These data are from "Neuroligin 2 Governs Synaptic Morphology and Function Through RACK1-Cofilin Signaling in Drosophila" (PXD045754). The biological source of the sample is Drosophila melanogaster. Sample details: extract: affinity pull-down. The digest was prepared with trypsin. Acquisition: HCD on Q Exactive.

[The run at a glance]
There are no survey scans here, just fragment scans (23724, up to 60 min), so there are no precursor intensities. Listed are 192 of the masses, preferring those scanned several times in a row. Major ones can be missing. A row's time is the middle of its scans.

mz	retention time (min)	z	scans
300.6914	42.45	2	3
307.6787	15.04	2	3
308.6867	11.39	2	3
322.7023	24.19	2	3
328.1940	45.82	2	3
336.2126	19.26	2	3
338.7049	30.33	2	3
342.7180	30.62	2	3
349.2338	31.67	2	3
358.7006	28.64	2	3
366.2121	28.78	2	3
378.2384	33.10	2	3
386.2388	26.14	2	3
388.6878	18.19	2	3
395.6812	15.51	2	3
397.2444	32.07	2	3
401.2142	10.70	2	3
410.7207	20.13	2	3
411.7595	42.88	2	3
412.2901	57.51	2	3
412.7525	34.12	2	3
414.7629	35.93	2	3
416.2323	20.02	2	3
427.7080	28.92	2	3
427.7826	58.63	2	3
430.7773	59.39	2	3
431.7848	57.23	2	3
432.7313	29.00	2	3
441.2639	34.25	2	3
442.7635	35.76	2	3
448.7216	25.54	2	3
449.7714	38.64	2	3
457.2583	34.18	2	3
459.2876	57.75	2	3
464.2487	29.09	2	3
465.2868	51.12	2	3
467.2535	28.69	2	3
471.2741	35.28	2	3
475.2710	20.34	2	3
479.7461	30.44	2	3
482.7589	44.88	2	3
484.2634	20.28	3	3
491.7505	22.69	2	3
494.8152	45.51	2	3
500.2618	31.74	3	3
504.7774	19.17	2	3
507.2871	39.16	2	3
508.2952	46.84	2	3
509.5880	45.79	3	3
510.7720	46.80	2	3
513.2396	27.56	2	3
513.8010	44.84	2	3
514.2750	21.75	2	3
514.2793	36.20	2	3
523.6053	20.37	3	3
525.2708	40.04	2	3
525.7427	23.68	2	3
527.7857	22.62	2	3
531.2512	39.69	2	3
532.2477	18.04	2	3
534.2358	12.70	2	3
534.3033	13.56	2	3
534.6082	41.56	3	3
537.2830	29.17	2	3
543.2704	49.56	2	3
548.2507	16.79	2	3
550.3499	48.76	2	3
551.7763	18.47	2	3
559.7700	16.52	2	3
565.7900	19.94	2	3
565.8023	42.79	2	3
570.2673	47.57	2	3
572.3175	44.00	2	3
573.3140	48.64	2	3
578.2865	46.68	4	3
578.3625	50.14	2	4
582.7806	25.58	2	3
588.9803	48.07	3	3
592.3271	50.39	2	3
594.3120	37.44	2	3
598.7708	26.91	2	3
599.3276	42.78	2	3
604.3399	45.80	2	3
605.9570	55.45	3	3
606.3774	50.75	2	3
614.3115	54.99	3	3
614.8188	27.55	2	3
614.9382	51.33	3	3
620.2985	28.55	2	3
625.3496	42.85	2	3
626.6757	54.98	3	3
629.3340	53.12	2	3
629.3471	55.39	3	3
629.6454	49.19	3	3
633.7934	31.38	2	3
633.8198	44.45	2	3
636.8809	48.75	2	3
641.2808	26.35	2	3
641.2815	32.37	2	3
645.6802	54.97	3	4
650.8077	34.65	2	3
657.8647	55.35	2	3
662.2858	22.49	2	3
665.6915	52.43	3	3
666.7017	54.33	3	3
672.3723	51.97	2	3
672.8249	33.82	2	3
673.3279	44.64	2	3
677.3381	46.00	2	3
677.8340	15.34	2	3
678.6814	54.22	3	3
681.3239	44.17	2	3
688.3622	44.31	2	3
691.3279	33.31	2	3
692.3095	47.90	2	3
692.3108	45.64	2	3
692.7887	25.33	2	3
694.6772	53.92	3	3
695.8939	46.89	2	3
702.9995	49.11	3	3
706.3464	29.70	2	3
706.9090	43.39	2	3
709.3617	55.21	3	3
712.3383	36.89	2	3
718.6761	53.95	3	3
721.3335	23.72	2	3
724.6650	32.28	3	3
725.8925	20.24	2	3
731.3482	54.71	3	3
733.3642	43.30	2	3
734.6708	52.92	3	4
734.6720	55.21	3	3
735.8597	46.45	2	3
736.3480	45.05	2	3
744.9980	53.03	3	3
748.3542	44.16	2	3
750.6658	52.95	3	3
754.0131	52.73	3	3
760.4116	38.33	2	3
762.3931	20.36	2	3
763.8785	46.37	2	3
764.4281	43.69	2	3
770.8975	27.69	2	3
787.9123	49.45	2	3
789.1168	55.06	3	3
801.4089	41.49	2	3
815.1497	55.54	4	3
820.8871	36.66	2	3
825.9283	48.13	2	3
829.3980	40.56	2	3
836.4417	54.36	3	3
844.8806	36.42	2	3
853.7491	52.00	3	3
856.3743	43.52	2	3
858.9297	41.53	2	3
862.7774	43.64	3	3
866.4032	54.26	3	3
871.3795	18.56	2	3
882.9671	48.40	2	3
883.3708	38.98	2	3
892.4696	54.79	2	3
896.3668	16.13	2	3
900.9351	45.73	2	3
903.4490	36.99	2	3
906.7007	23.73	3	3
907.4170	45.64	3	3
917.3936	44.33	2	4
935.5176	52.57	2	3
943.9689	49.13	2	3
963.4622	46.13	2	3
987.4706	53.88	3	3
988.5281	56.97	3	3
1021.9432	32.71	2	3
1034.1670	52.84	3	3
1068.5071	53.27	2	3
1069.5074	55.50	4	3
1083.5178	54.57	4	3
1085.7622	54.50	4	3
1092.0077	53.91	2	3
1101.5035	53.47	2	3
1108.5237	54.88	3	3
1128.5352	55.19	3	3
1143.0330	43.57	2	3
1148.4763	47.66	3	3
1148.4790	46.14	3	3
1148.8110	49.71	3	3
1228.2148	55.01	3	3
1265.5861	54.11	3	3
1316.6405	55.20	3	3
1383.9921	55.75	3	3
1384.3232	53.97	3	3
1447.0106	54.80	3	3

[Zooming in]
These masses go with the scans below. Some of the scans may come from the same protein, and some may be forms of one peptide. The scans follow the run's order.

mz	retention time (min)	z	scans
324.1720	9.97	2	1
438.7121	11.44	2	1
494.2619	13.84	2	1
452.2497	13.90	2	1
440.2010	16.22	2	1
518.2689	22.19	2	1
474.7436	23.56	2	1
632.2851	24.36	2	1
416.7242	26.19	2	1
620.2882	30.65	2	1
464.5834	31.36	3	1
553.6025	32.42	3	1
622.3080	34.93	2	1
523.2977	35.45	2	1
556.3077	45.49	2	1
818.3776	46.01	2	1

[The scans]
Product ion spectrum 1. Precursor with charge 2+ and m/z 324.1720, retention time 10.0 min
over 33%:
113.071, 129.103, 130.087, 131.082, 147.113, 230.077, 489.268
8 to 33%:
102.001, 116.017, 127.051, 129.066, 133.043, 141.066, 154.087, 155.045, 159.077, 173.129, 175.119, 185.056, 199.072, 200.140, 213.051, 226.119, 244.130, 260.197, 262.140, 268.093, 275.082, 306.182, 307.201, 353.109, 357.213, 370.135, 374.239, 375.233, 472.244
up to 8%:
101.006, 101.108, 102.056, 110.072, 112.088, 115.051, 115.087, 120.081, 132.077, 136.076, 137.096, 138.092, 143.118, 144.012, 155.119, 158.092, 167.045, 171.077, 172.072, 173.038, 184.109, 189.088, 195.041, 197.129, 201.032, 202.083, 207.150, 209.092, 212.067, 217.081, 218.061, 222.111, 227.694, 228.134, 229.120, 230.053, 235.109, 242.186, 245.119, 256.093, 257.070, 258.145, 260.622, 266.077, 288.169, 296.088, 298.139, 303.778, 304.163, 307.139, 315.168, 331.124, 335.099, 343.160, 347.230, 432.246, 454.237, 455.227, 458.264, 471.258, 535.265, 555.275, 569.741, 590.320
Assigned peaks: {"101.108": "K immonium", "129.103": "y(1)-H2O", "130.087": "y(1)-NH3", "131.082": "a(2)", "141.066": "b(2)-H2O", "147.113": "y(1)", "159.077": "b(2)", "230.077": "int(GDG)", "242.186": "y(2)-H2O", "260.197": "y(2)", "315.168": "prec-H2O(2+)", "331.124": "b(4)", "343.160": "int(GDGL)", "370.135": "b(5)-H2O", "432.246": "y(4)", "471.258": "y(5)-H2O", "472.244": "y(5)-NH3", "489.268": "y(5)", "590.320": "y(6)"}
Best match: GTGDGLK, probability 0.95

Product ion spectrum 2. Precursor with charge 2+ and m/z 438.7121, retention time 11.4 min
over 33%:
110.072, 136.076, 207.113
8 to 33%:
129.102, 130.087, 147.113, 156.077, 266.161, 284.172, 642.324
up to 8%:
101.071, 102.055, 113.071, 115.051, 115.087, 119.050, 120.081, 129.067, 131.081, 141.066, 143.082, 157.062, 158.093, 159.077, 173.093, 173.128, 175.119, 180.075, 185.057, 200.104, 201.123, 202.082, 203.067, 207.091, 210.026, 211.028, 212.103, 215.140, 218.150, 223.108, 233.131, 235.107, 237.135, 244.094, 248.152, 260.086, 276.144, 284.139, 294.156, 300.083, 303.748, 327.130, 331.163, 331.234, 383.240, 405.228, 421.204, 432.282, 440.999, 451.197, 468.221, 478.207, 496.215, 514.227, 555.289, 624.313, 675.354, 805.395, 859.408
Assigned peaks: {"110.072": "H immonium", "129.102": "y(1)-H2O", "130.087": "y(1)-NH3", "136.076": "Y immonium", "147.113": "y(1)", "185.057": "int(SD-H2O)", "203.067": "int(SD)", "207.113": "a(2)", "235.107": "b(2)", "237.135": "int(VH)", "260.086": "int(SDG)", "266.161": "y(2)-H2O", "284.172": "y(2)", "294.156": "int(GVH)", "383.240": "y(3)", "555.289": "y(5)", "624.313": "y(6)-H2O", "642.324": "y(6)"}
Best match: AYSDGVHK, probability 0.99

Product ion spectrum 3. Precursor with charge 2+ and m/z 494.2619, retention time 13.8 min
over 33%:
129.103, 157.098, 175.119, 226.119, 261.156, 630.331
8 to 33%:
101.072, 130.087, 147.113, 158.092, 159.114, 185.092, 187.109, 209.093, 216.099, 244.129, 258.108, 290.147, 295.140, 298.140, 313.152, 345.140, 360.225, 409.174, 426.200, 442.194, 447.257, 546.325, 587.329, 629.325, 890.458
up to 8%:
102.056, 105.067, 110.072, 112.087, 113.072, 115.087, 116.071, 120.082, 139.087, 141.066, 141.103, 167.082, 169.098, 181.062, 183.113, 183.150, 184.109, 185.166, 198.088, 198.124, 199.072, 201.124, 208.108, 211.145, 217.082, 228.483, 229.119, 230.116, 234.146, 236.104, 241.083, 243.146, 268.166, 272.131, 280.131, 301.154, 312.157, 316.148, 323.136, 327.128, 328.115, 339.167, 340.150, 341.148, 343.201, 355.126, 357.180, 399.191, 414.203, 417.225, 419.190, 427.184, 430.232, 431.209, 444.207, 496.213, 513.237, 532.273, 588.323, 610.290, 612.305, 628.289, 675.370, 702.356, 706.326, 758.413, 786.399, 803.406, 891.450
Assigned peaks: {"101.072": "Q immonium", "102.056": "E immonium", "129.103": "y(1)-H2O", "130.087": "y(1)-NH3", "147.113": "y(1)", "157.098": "a(2)", "167.082": "b(2)-H2O", "185.092": "b(2)", "243.146": "y(2)-H2O", "244.129": "y(2)-NH3", "261.156": "y(2)", "295.140": "b(3)-H2O", "298.140": "int(EVS-H2O)", "301.154": "int(SVN)", "313.152": "b(3)", "316.148": "int(EVS)", "327.128": "int(SQE-H2O)", "339.167": "int(QEV-H2O)", "343.201": "y(3)-NH3", "345.140": "int(SQE)", "357.180": "int(QEV)", "360.225": "y(3)", "430.232": "y(4)-NH3", "442.194": "b(4)", "444.207": "int(SQEV)", "447.257": "y(4)", "546.325": "y(5)", "610.290": "b(6)-H2O", "628.289": "b(6)", "675.370": "y(6)", "786.399": "y(7)-NH3", "890.458": "y(8)"}
Best match: PSQEVSVNK, probability 0.90

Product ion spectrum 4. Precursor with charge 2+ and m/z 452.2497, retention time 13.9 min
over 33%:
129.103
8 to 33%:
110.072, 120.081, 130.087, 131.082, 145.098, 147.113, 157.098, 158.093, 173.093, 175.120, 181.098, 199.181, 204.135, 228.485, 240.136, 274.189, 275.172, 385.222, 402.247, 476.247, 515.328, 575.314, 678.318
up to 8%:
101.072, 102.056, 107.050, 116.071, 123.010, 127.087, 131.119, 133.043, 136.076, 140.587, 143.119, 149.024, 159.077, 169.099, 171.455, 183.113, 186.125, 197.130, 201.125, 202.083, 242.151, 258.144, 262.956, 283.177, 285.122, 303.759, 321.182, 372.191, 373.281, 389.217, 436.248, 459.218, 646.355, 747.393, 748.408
Assigned peaks: {"129.103": "a(2)", "130.087": "y(1)-NH3", "145.098": "int(TA-CO)", "147.113": "y(1)", "157.098": "b(2)", "173.093": "int(TA)", "183.113": "int(VT-H2O)", "186.125": "y(2)-H2O", "201.125": "int(VT)", "202.083": "int(SN)", "204.135": "y(2)", "240.136": "b(3)-H2O", "258.144": "b(3)", "275.172": "y(3)", "372.191": "y(4)-NH3", "389.217": "y(4)", "459.218": "y(5)-NH3", "476.247": "y(5)", "575.314": "y(6)", "646.355": "y(7)", "747.393": "y(8)"}
Best match: GVTAVSNAGK, probability 0.99

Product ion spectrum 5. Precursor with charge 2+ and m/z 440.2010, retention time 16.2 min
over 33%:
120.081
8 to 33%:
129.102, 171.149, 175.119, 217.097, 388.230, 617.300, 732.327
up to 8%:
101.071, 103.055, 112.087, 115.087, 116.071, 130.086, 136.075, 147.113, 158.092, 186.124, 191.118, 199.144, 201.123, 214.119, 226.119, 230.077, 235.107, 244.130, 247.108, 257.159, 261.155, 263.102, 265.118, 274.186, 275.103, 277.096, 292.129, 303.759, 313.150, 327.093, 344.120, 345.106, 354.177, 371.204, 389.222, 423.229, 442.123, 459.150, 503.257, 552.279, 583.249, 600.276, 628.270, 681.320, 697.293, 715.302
Assigned peaks: {"112.087": "R-NH3 immonium", "120.081": "F immonium", "158.092": "y(1)-NH3", "175.119": "y(1)", "186.124": "int(NV-CO)", "214.119": "int(NV)", "230.077": "int(DN)", "235.107": "a(2)", "257.159": "y(2)-NH3", "263.102": "b(2)", "274.186": "y(2)", "344.120": "int(NDN)", "345.106": "int(DND)", "371.204": "y(3)-NH3", "388.230": "y(3)", "459.150": "int(DNDN)", "503.257": "y(4)", "600.276": "y(5)-NH3", "617.300": "y(5)", "715.302": "y(6)-NH3", "732.327": "y(6)"}
Best match: FDNDNVR, probability 0.99

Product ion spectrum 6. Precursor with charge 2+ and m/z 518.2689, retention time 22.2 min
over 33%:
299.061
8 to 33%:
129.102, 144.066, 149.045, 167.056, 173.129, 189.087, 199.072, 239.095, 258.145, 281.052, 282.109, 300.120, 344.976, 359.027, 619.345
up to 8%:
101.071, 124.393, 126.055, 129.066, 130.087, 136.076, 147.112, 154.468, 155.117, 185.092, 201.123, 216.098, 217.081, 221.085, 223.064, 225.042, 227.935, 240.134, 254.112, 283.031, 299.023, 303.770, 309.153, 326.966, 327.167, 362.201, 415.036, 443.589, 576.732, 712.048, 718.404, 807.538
Assigned peaks: {"101.071": "Q immonium", "129.102": "y(1)-H2O", "130.087": "y(1)-NH3", "147.112": "y(1)", "189.087": "a(2)", "199.072": "b(2)-H2O", "217.081": "b(2)", "258.145": "y(2)-NH3", "300.120": "b(3)-H2O", "362.201": "y(3)", "619.345": "y(6)", "718.404": "y(7)"}
Best match: DTTVGSLSQK, probability 0.99

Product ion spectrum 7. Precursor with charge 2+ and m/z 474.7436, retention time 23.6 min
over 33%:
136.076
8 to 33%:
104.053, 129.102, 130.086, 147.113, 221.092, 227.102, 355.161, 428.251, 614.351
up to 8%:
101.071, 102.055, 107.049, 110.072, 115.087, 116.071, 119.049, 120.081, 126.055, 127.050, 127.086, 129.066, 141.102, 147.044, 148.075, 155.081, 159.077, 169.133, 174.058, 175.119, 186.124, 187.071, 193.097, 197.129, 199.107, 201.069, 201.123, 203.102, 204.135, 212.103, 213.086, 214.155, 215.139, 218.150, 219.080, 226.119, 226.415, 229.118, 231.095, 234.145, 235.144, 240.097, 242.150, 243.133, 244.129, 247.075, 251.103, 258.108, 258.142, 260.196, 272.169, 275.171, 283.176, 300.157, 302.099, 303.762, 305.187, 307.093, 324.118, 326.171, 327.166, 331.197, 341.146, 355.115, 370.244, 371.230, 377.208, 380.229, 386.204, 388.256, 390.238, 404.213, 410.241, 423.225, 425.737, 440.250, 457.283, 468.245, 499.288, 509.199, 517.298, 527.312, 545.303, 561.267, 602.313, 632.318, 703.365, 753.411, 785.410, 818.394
Assigned peaks: {"101.071": "Q immonium", "102.055": "E immonium", "129.102": "y(1)-H2O", "130.086": "y(1)-NH3", "136.076": "Y immonium", "147.113": "y(1)", "193.097": "a(2)", "221.092": "b(2)", "260.196": "y(2)", "341.146": "int(NPE)", "355.161": "int(PEQ)", "370.244": "y(3)-H2O", "371.230": "y(3)-NH3", "388.256": "y(3)", "468.245": "int(PEQL)", "499.288": "y(4)-H2O", "517.298": "y(4)", "614.351": "y(5)", "785.410": "y(7)"}
Best match: YGNPEQLK, probability 0.99

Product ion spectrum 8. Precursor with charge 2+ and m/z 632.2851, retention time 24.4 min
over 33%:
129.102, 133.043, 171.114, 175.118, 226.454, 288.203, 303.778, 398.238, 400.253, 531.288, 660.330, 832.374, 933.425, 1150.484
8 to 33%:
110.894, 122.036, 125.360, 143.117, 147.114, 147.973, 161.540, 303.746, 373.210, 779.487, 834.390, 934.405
Assigned peaks: {"133.043": "C(cam) immonium", "143.117": "a(2)", "171.114": "b(2)", "175.118": "y(1)", "288.203": "y(2)", "531.288": "y(4)", "660.330": "y(5)", "832.374": "y(7)", "933.425": "y(8)", "1150.484": "y(10)"}
Best match: LGC[+57.0215]TGDENEIR, probability 0.99

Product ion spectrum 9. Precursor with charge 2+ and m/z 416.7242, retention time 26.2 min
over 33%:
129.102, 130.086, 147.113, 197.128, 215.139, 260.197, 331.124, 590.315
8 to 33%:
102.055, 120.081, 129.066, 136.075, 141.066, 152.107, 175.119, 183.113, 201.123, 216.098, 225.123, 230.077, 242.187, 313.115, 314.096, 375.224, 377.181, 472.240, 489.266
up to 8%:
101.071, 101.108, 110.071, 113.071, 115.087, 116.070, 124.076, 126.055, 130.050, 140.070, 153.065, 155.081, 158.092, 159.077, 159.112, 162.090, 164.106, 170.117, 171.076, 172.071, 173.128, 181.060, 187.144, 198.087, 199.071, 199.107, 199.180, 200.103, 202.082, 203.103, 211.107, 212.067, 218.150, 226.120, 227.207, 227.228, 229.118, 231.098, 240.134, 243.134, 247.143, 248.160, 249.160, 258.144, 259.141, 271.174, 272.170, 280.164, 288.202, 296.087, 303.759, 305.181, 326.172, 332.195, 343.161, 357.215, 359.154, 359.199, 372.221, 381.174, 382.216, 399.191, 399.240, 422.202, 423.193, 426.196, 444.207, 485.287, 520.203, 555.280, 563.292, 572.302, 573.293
Assigned peaks: {"101.108": "K immonium", "102.055": "a(1)", "129.102": "y(1)-H2O", "130.086": "y(1)-NH3", "147.113": "y(1)", "215.139": "a(2)", "225.123": "b(2)-H2O", "242.187": "y(2)-H2O", "243.134": "b(2)", "260.197": "y(2)", "313.115": "int(TND-H2O)", "326.172": "b(3)-H2O", "331.124": "int(TND)", "343.161": "int(NDL)", "357.215": "y(3)-H2O", "375.224": "y(3)", "444.207": "int(LTND)", "472.240": "y(4)-NH3", "489.266": "y(4)", "572.302": "y(5)-H2O", "573.293": "y(5)-NH3", "590.315": "y(5)"}
Best match: ELTNDLK, probability 0.85; else QSDLLEK, probability 0.10
The evidence is split between these peptides.

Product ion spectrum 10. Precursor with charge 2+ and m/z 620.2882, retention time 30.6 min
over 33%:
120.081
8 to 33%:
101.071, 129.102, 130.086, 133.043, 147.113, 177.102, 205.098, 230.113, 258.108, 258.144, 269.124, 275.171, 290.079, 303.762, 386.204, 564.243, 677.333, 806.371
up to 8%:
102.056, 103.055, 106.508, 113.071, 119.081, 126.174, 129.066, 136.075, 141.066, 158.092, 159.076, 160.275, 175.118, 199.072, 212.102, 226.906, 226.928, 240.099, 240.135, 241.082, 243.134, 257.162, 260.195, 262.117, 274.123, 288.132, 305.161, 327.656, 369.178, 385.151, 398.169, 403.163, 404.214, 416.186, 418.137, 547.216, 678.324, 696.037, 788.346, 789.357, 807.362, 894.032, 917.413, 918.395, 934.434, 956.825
Assigned peaks: {"101.071": "Q immonium", "102.056": "E immonium", "120.081": "F immonium", "129.102": "y(1)-H2O", "130.086": "y(1)-NH3", "133.043": "C(cam) immonium", "141.066": "int(GT-H2O)", "147.113": "y(1)", "159.076": "int(GT)", "177.102": "a(2)", "205.098": "b(2)", "212.102": "int(TQ-H2O)", "230.113": "int(TQ)", "240.099": "int(QE-H2O)", "243.134": "int(EL)", "257.162": "y(2)-H2O", "258.108": "int(QE)", "258.144": "y(2)-NH3", "274.123": "int(LC[+57.0215])", "275.171": "y(2)", "288.132": "b(3)-H2O", "290.079": "int(C[+57.0215]E)", "386.204": "y(3)-H2O", "403.163": "int(ELC[+57.0215])", "404.214": "y(3)", "418.137": "int(C[+57.0215]EQ)", "547.216": "y(4)-NH3", "564.243": "y(4)", "677.333": "y(5)", "806.371": "y(6)", "917.413": "y(7)-NH3", "934.434": "y(7)"}
Best match: FGTQELC[+57.0215]EQK, probability 0.99

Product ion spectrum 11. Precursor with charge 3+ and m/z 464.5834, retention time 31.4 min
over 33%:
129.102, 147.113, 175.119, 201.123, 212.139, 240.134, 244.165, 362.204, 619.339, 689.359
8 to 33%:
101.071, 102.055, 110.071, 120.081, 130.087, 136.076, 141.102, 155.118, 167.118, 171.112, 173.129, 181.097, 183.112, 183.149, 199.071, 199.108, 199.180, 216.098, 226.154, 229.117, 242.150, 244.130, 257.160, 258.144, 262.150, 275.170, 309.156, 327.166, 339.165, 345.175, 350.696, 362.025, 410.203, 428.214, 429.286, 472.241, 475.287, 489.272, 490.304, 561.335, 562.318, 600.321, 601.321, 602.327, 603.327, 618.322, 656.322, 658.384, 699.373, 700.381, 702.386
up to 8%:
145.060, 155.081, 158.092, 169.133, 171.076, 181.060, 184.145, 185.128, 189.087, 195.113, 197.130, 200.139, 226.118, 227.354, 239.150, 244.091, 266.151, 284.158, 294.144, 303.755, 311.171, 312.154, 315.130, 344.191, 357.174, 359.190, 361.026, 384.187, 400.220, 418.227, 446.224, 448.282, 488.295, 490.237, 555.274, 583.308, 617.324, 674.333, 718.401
Compared with scan 6, the neutral mass is about 356.21 Da heavier. Recurring here: that scan's y(1), y(3), y(6) and y(7).
Assigned peaks: {"101.071": "Q immonium", "129.102": "y(1)-H2O", "130.087": "y(1)-NH3", "147.113": "y(1)", "201.123": "a(2)", "226.118": "int(VGS-H2O)", "229.117": "b(2)", "244.130": "int(VGS)", "257.160": "y(2)-H2O", "258.144": "y(2)-NH3", "275.170": "y(2)", "344.191": "y(3)-H2O", "345.175": "y(3)-NH3", "359.190": "int(TTVG)", "362.204": "y(3)", "446.224": "int(KDTT)", "472.241": "b(4)", "475.287": "y(4)", "555.274": "b(5)-H2O", "562.318": "y(5)", "601.321": "y(6)-H2O", "619.339": "y(6)", "656.322": "b(6)-H2O", "674.333": "b(6)", "718.401": "y(7)"}
Best match: DIKDTTVGSLSQK, probability 0.99

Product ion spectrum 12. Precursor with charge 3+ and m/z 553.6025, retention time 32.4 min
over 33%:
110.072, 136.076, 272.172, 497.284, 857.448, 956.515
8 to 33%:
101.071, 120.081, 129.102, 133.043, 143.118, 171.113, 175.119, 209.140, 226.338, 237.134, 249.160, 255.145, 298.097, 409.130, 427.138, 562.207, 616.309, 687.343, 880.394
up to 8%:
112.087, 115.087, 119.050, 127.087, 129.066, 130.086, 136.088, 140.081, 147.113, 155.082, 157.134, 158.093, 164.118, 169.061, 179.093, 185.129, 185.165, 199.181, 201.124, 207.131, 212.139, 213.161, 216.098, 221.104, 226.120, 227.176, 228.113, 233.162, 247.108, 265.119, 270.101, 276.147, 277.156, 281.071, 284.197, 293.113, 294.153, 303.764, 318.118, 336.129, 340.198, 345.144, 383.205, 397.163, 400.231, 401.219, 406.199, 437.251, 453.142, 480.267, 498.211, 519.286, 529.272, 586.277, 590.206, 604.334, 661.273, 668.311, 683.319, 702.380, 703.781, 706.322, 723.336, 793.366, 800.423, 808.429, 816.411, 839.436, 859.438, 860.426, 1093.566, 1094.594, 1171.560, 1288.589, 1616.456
Assigned peaks: {"101.071": "Q immonium", "110.072": "H immonium", "112.087": "R-NH3 immonium", "133.043": "C(cam) immonium", "136.076": "Y immonium", "143.118": "int(GI-CO)", "157.134": "int(IA-CO)", "158.093": "y(1)-NH3", "171.113": "int(GI)", "175.119": "y(1)", "185.129": "int(IA)", "209.140": "int(HV-CO)", "216.098": "int(SQ)", "237.134": "int(HV)", "249.160": "a(2)", "255.145": "y(2)-NH3", "265.119": "int(YE-CO)", "270.101": "int(C[+57.0215]H-CO)", "272.172": "y(2)", "277.156": "b(2)", "293.113": "int(YE)", "298.097": "int(C[+57.0215]H)", "345.144": "int(SQE)", "383.205": "y(3)-H2O", "397.163": "int(C[+57.0215]HV)", "401.219": "y(3)", "406.199": "b(3)", "409.130": "int(EC[+57.0215]H-H2O)", "427.138": "int(EC[+57.0215]H)", "453.142": "int(YEC[+57.0215])", "529.272": "y(4)", "590.206": "int(YEC[+57.0215]H)", "616.309": "y(5)", "683.319": "y(12)-NH3(2+)", "687.343": "y(6)", "800.423": "y(7)", "839.436": "y(8)-H2O", "857.448": "y(8)", "956.515": "y(9)", "1093.566": "y(10)"}
Best match: IYEC[+57.0215]HVGIASQEPR, probability 0.99

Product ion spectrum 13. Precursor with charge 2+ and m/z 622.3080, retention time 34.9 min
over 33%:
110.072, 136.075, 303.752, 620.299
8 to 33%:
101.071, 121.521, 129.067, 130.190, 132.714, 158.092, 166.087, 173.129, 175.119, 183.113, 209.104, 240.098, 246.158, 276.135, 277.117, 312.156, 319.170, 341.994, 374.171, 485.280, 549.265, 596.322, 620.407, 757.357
Assigned peaks: {"101.071": "Q immonium", "110.072": "H immonium", "136.075": "Y immonium", "158.092": "y(1)-NH3", "175.119": "y(1)", "183.113": "a(2)", "209.104": "int(HA)", "319.170": "y(3)", "374.171": "b(3)", "549.265": "y(5)", "620.299": "y(6)", "757.357": "y(7)"}
Best match: [-17.0265]-QVYLHATEGSR, probability 0.99

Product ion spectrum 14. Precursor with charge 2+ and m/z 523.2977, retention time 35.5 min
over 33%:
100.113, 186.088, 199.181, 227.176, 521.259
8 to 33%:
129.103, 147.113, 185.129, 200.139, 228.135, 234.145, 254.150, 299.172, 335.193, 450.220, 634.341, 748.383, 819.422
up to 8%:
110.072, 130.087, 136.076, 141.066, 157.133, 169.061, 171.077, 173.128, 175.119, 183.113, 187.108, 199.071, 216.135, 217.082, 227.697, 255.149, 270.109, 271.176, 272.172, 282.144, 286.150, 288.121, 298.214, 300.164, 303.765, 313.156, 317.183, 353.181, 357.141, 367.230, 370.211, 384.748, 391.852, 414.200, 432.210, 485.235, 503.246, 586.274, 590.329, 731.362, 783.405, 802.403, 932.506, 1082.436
Assigned peaks: {"129.103": "y(1)-H2O", "130.087": "y(1)-NH3", "147.113": "y(1)", "157.133": "int(LA-CO)", "185.129": "int(LA)", "186.088": "int(AN)", "199.071": "int(DT-H2O)", "199.181": "a(2)", "200.139": "int(NI-CO)", "216.135": "y(2)-H2O", "217.082": "int(DT)", "227.176": "b(2)", "228.135": "int(NI)", "234.145": "y(2)", "270.109": "int(ADT-H2O)", "288.121": "int(ADT)", "298.214": "b(3)", "299.172": "int(LAN)", "317.183": "y(3)-H2O", "335.193": "y(3)", "370.211": "int(ANIA)", "414.200": "int(NIAD)", "432.210": "y(4)-H2O", "450.220": "y(4)", "503.246": "y(5)-H2O", "521.259": "y(5)", "634.341": "y(6)", "731.362": "y(7)-NH3", "748.383": "y(7)", "802.403": "y(8)-NH3", "819.422": "y(8)", "932.506": "y(9)"}
Best match: LLANIADTSK, probability 0.99

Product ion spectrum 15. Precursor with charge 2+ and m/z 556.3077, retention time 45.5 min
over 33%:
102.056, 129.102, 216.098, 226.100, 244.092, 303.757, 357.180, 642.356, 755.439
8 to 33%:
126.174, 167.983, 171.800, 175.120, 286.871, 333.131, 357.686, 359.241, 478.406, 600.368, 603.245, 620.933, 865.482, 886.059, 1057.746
Assigned peaks: {"102.056": "E immonium", "175.120": "y(1)", "216.098": "a(2)", "244.092": "b(2)", "357.180": "b(3)", "359.241": "y(3)", "642.356": "y(6)", "755.439": "y(7)"}
Best match: NELLGPEALR, probability 0.99

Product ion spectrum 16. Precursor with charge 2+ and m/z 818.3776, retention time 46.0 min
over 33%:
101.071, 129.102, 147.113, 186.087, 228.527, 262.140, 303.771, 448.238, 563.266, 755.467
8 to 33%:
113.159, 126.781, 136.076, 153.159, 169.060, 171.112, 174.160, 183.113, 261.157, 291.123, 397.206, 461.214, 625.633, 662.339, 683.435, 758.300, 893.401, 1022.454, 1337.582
Assigned peaks: {"101.071": "Q immonium", "129.102": "y(1)-H2O", "147.113": "y(1)", "171.112": "b(2)", "262.140": "y(2)", "448.238": "y(4)", "563.266": "y(5)", "662.339": "y(6)", "893.401": "y(8)", "1022.454": "y(9)", "1337.582": "y(12)"}
Best match: IGQSDIEC[+57.0215]AVDSVDK, probability 0.99

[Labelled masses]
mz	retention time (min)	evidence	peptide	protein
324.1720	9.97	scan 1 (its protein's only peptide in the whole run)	GTGDGLK	Uncharacterized protein, isoform A (Q9VUC9) (rests on one peptide)
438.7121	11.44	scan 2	AYSDGVHK	Cs1
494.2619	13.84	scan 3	PSQEVSVNK	Rpn8
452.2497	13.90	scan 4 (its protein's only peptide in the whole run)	GVTAVSNAGK	mRpS5 (rests on one peptide)
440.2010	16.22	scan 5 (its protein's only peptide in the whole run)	FDNDNVR	wat (rests on one peptide)
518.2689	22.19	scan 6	DTTVGSLSQK	Rpn8
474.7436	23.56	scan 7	YGNPEQLK	AGBE-RA
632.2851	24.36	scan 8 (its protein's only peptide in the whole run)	LGC[+57.0215]TGDENEIR	Pkc98E (rests on one peptide)
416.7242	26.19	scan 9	ELTNDLK	-
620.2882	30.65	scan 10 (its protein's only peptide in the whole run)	FGTQELC[+57.0215]EQK	IM33 (rests on one peptide)
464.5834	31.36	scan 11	DIKDTTVGSLSQK	Rpn8
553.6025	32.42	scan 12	IYEC[+57.0215]HVGIASQEPR	AGBE-RA
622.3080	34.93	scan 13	[-17.0265]-QVYLHATEGSR	Aralar
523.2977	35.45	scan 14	LLANIADTSK	Aralar
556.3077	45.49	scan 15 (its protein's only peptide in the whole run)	NELLGPEALR	FAD-dependent oxidoreductase domain-containing protein 1 (A8WHM4) (rests on one peptide)
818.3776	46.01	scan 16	IGQSDIEC[+57.0215]AVDSVDK	LD43819p (Q9V9Q4)

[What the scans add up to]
- Scans 3, 6 and 11: 3 peptides of 26S proteasome non-ATPase regulatory subunit 7 (Rpn8, P26270). These scans cover residues 2-10 and 181-193 of its 338 residues.
- Scans 7 and 12: 2 peptides of 1,4-alpha-glucan branching enzyme (AGBE-RA, U3NIM6). These scans cover residues 223-236 and 287-294 of its 724 residues.
- Scans 13 and 14: 2 peptides of Electrogenic aspartate/glutamate antiporter Aralar, mitochondrial (Aralar, Q9VA73). These scans cover residues 78-87 and 250-260 of its 695 residues.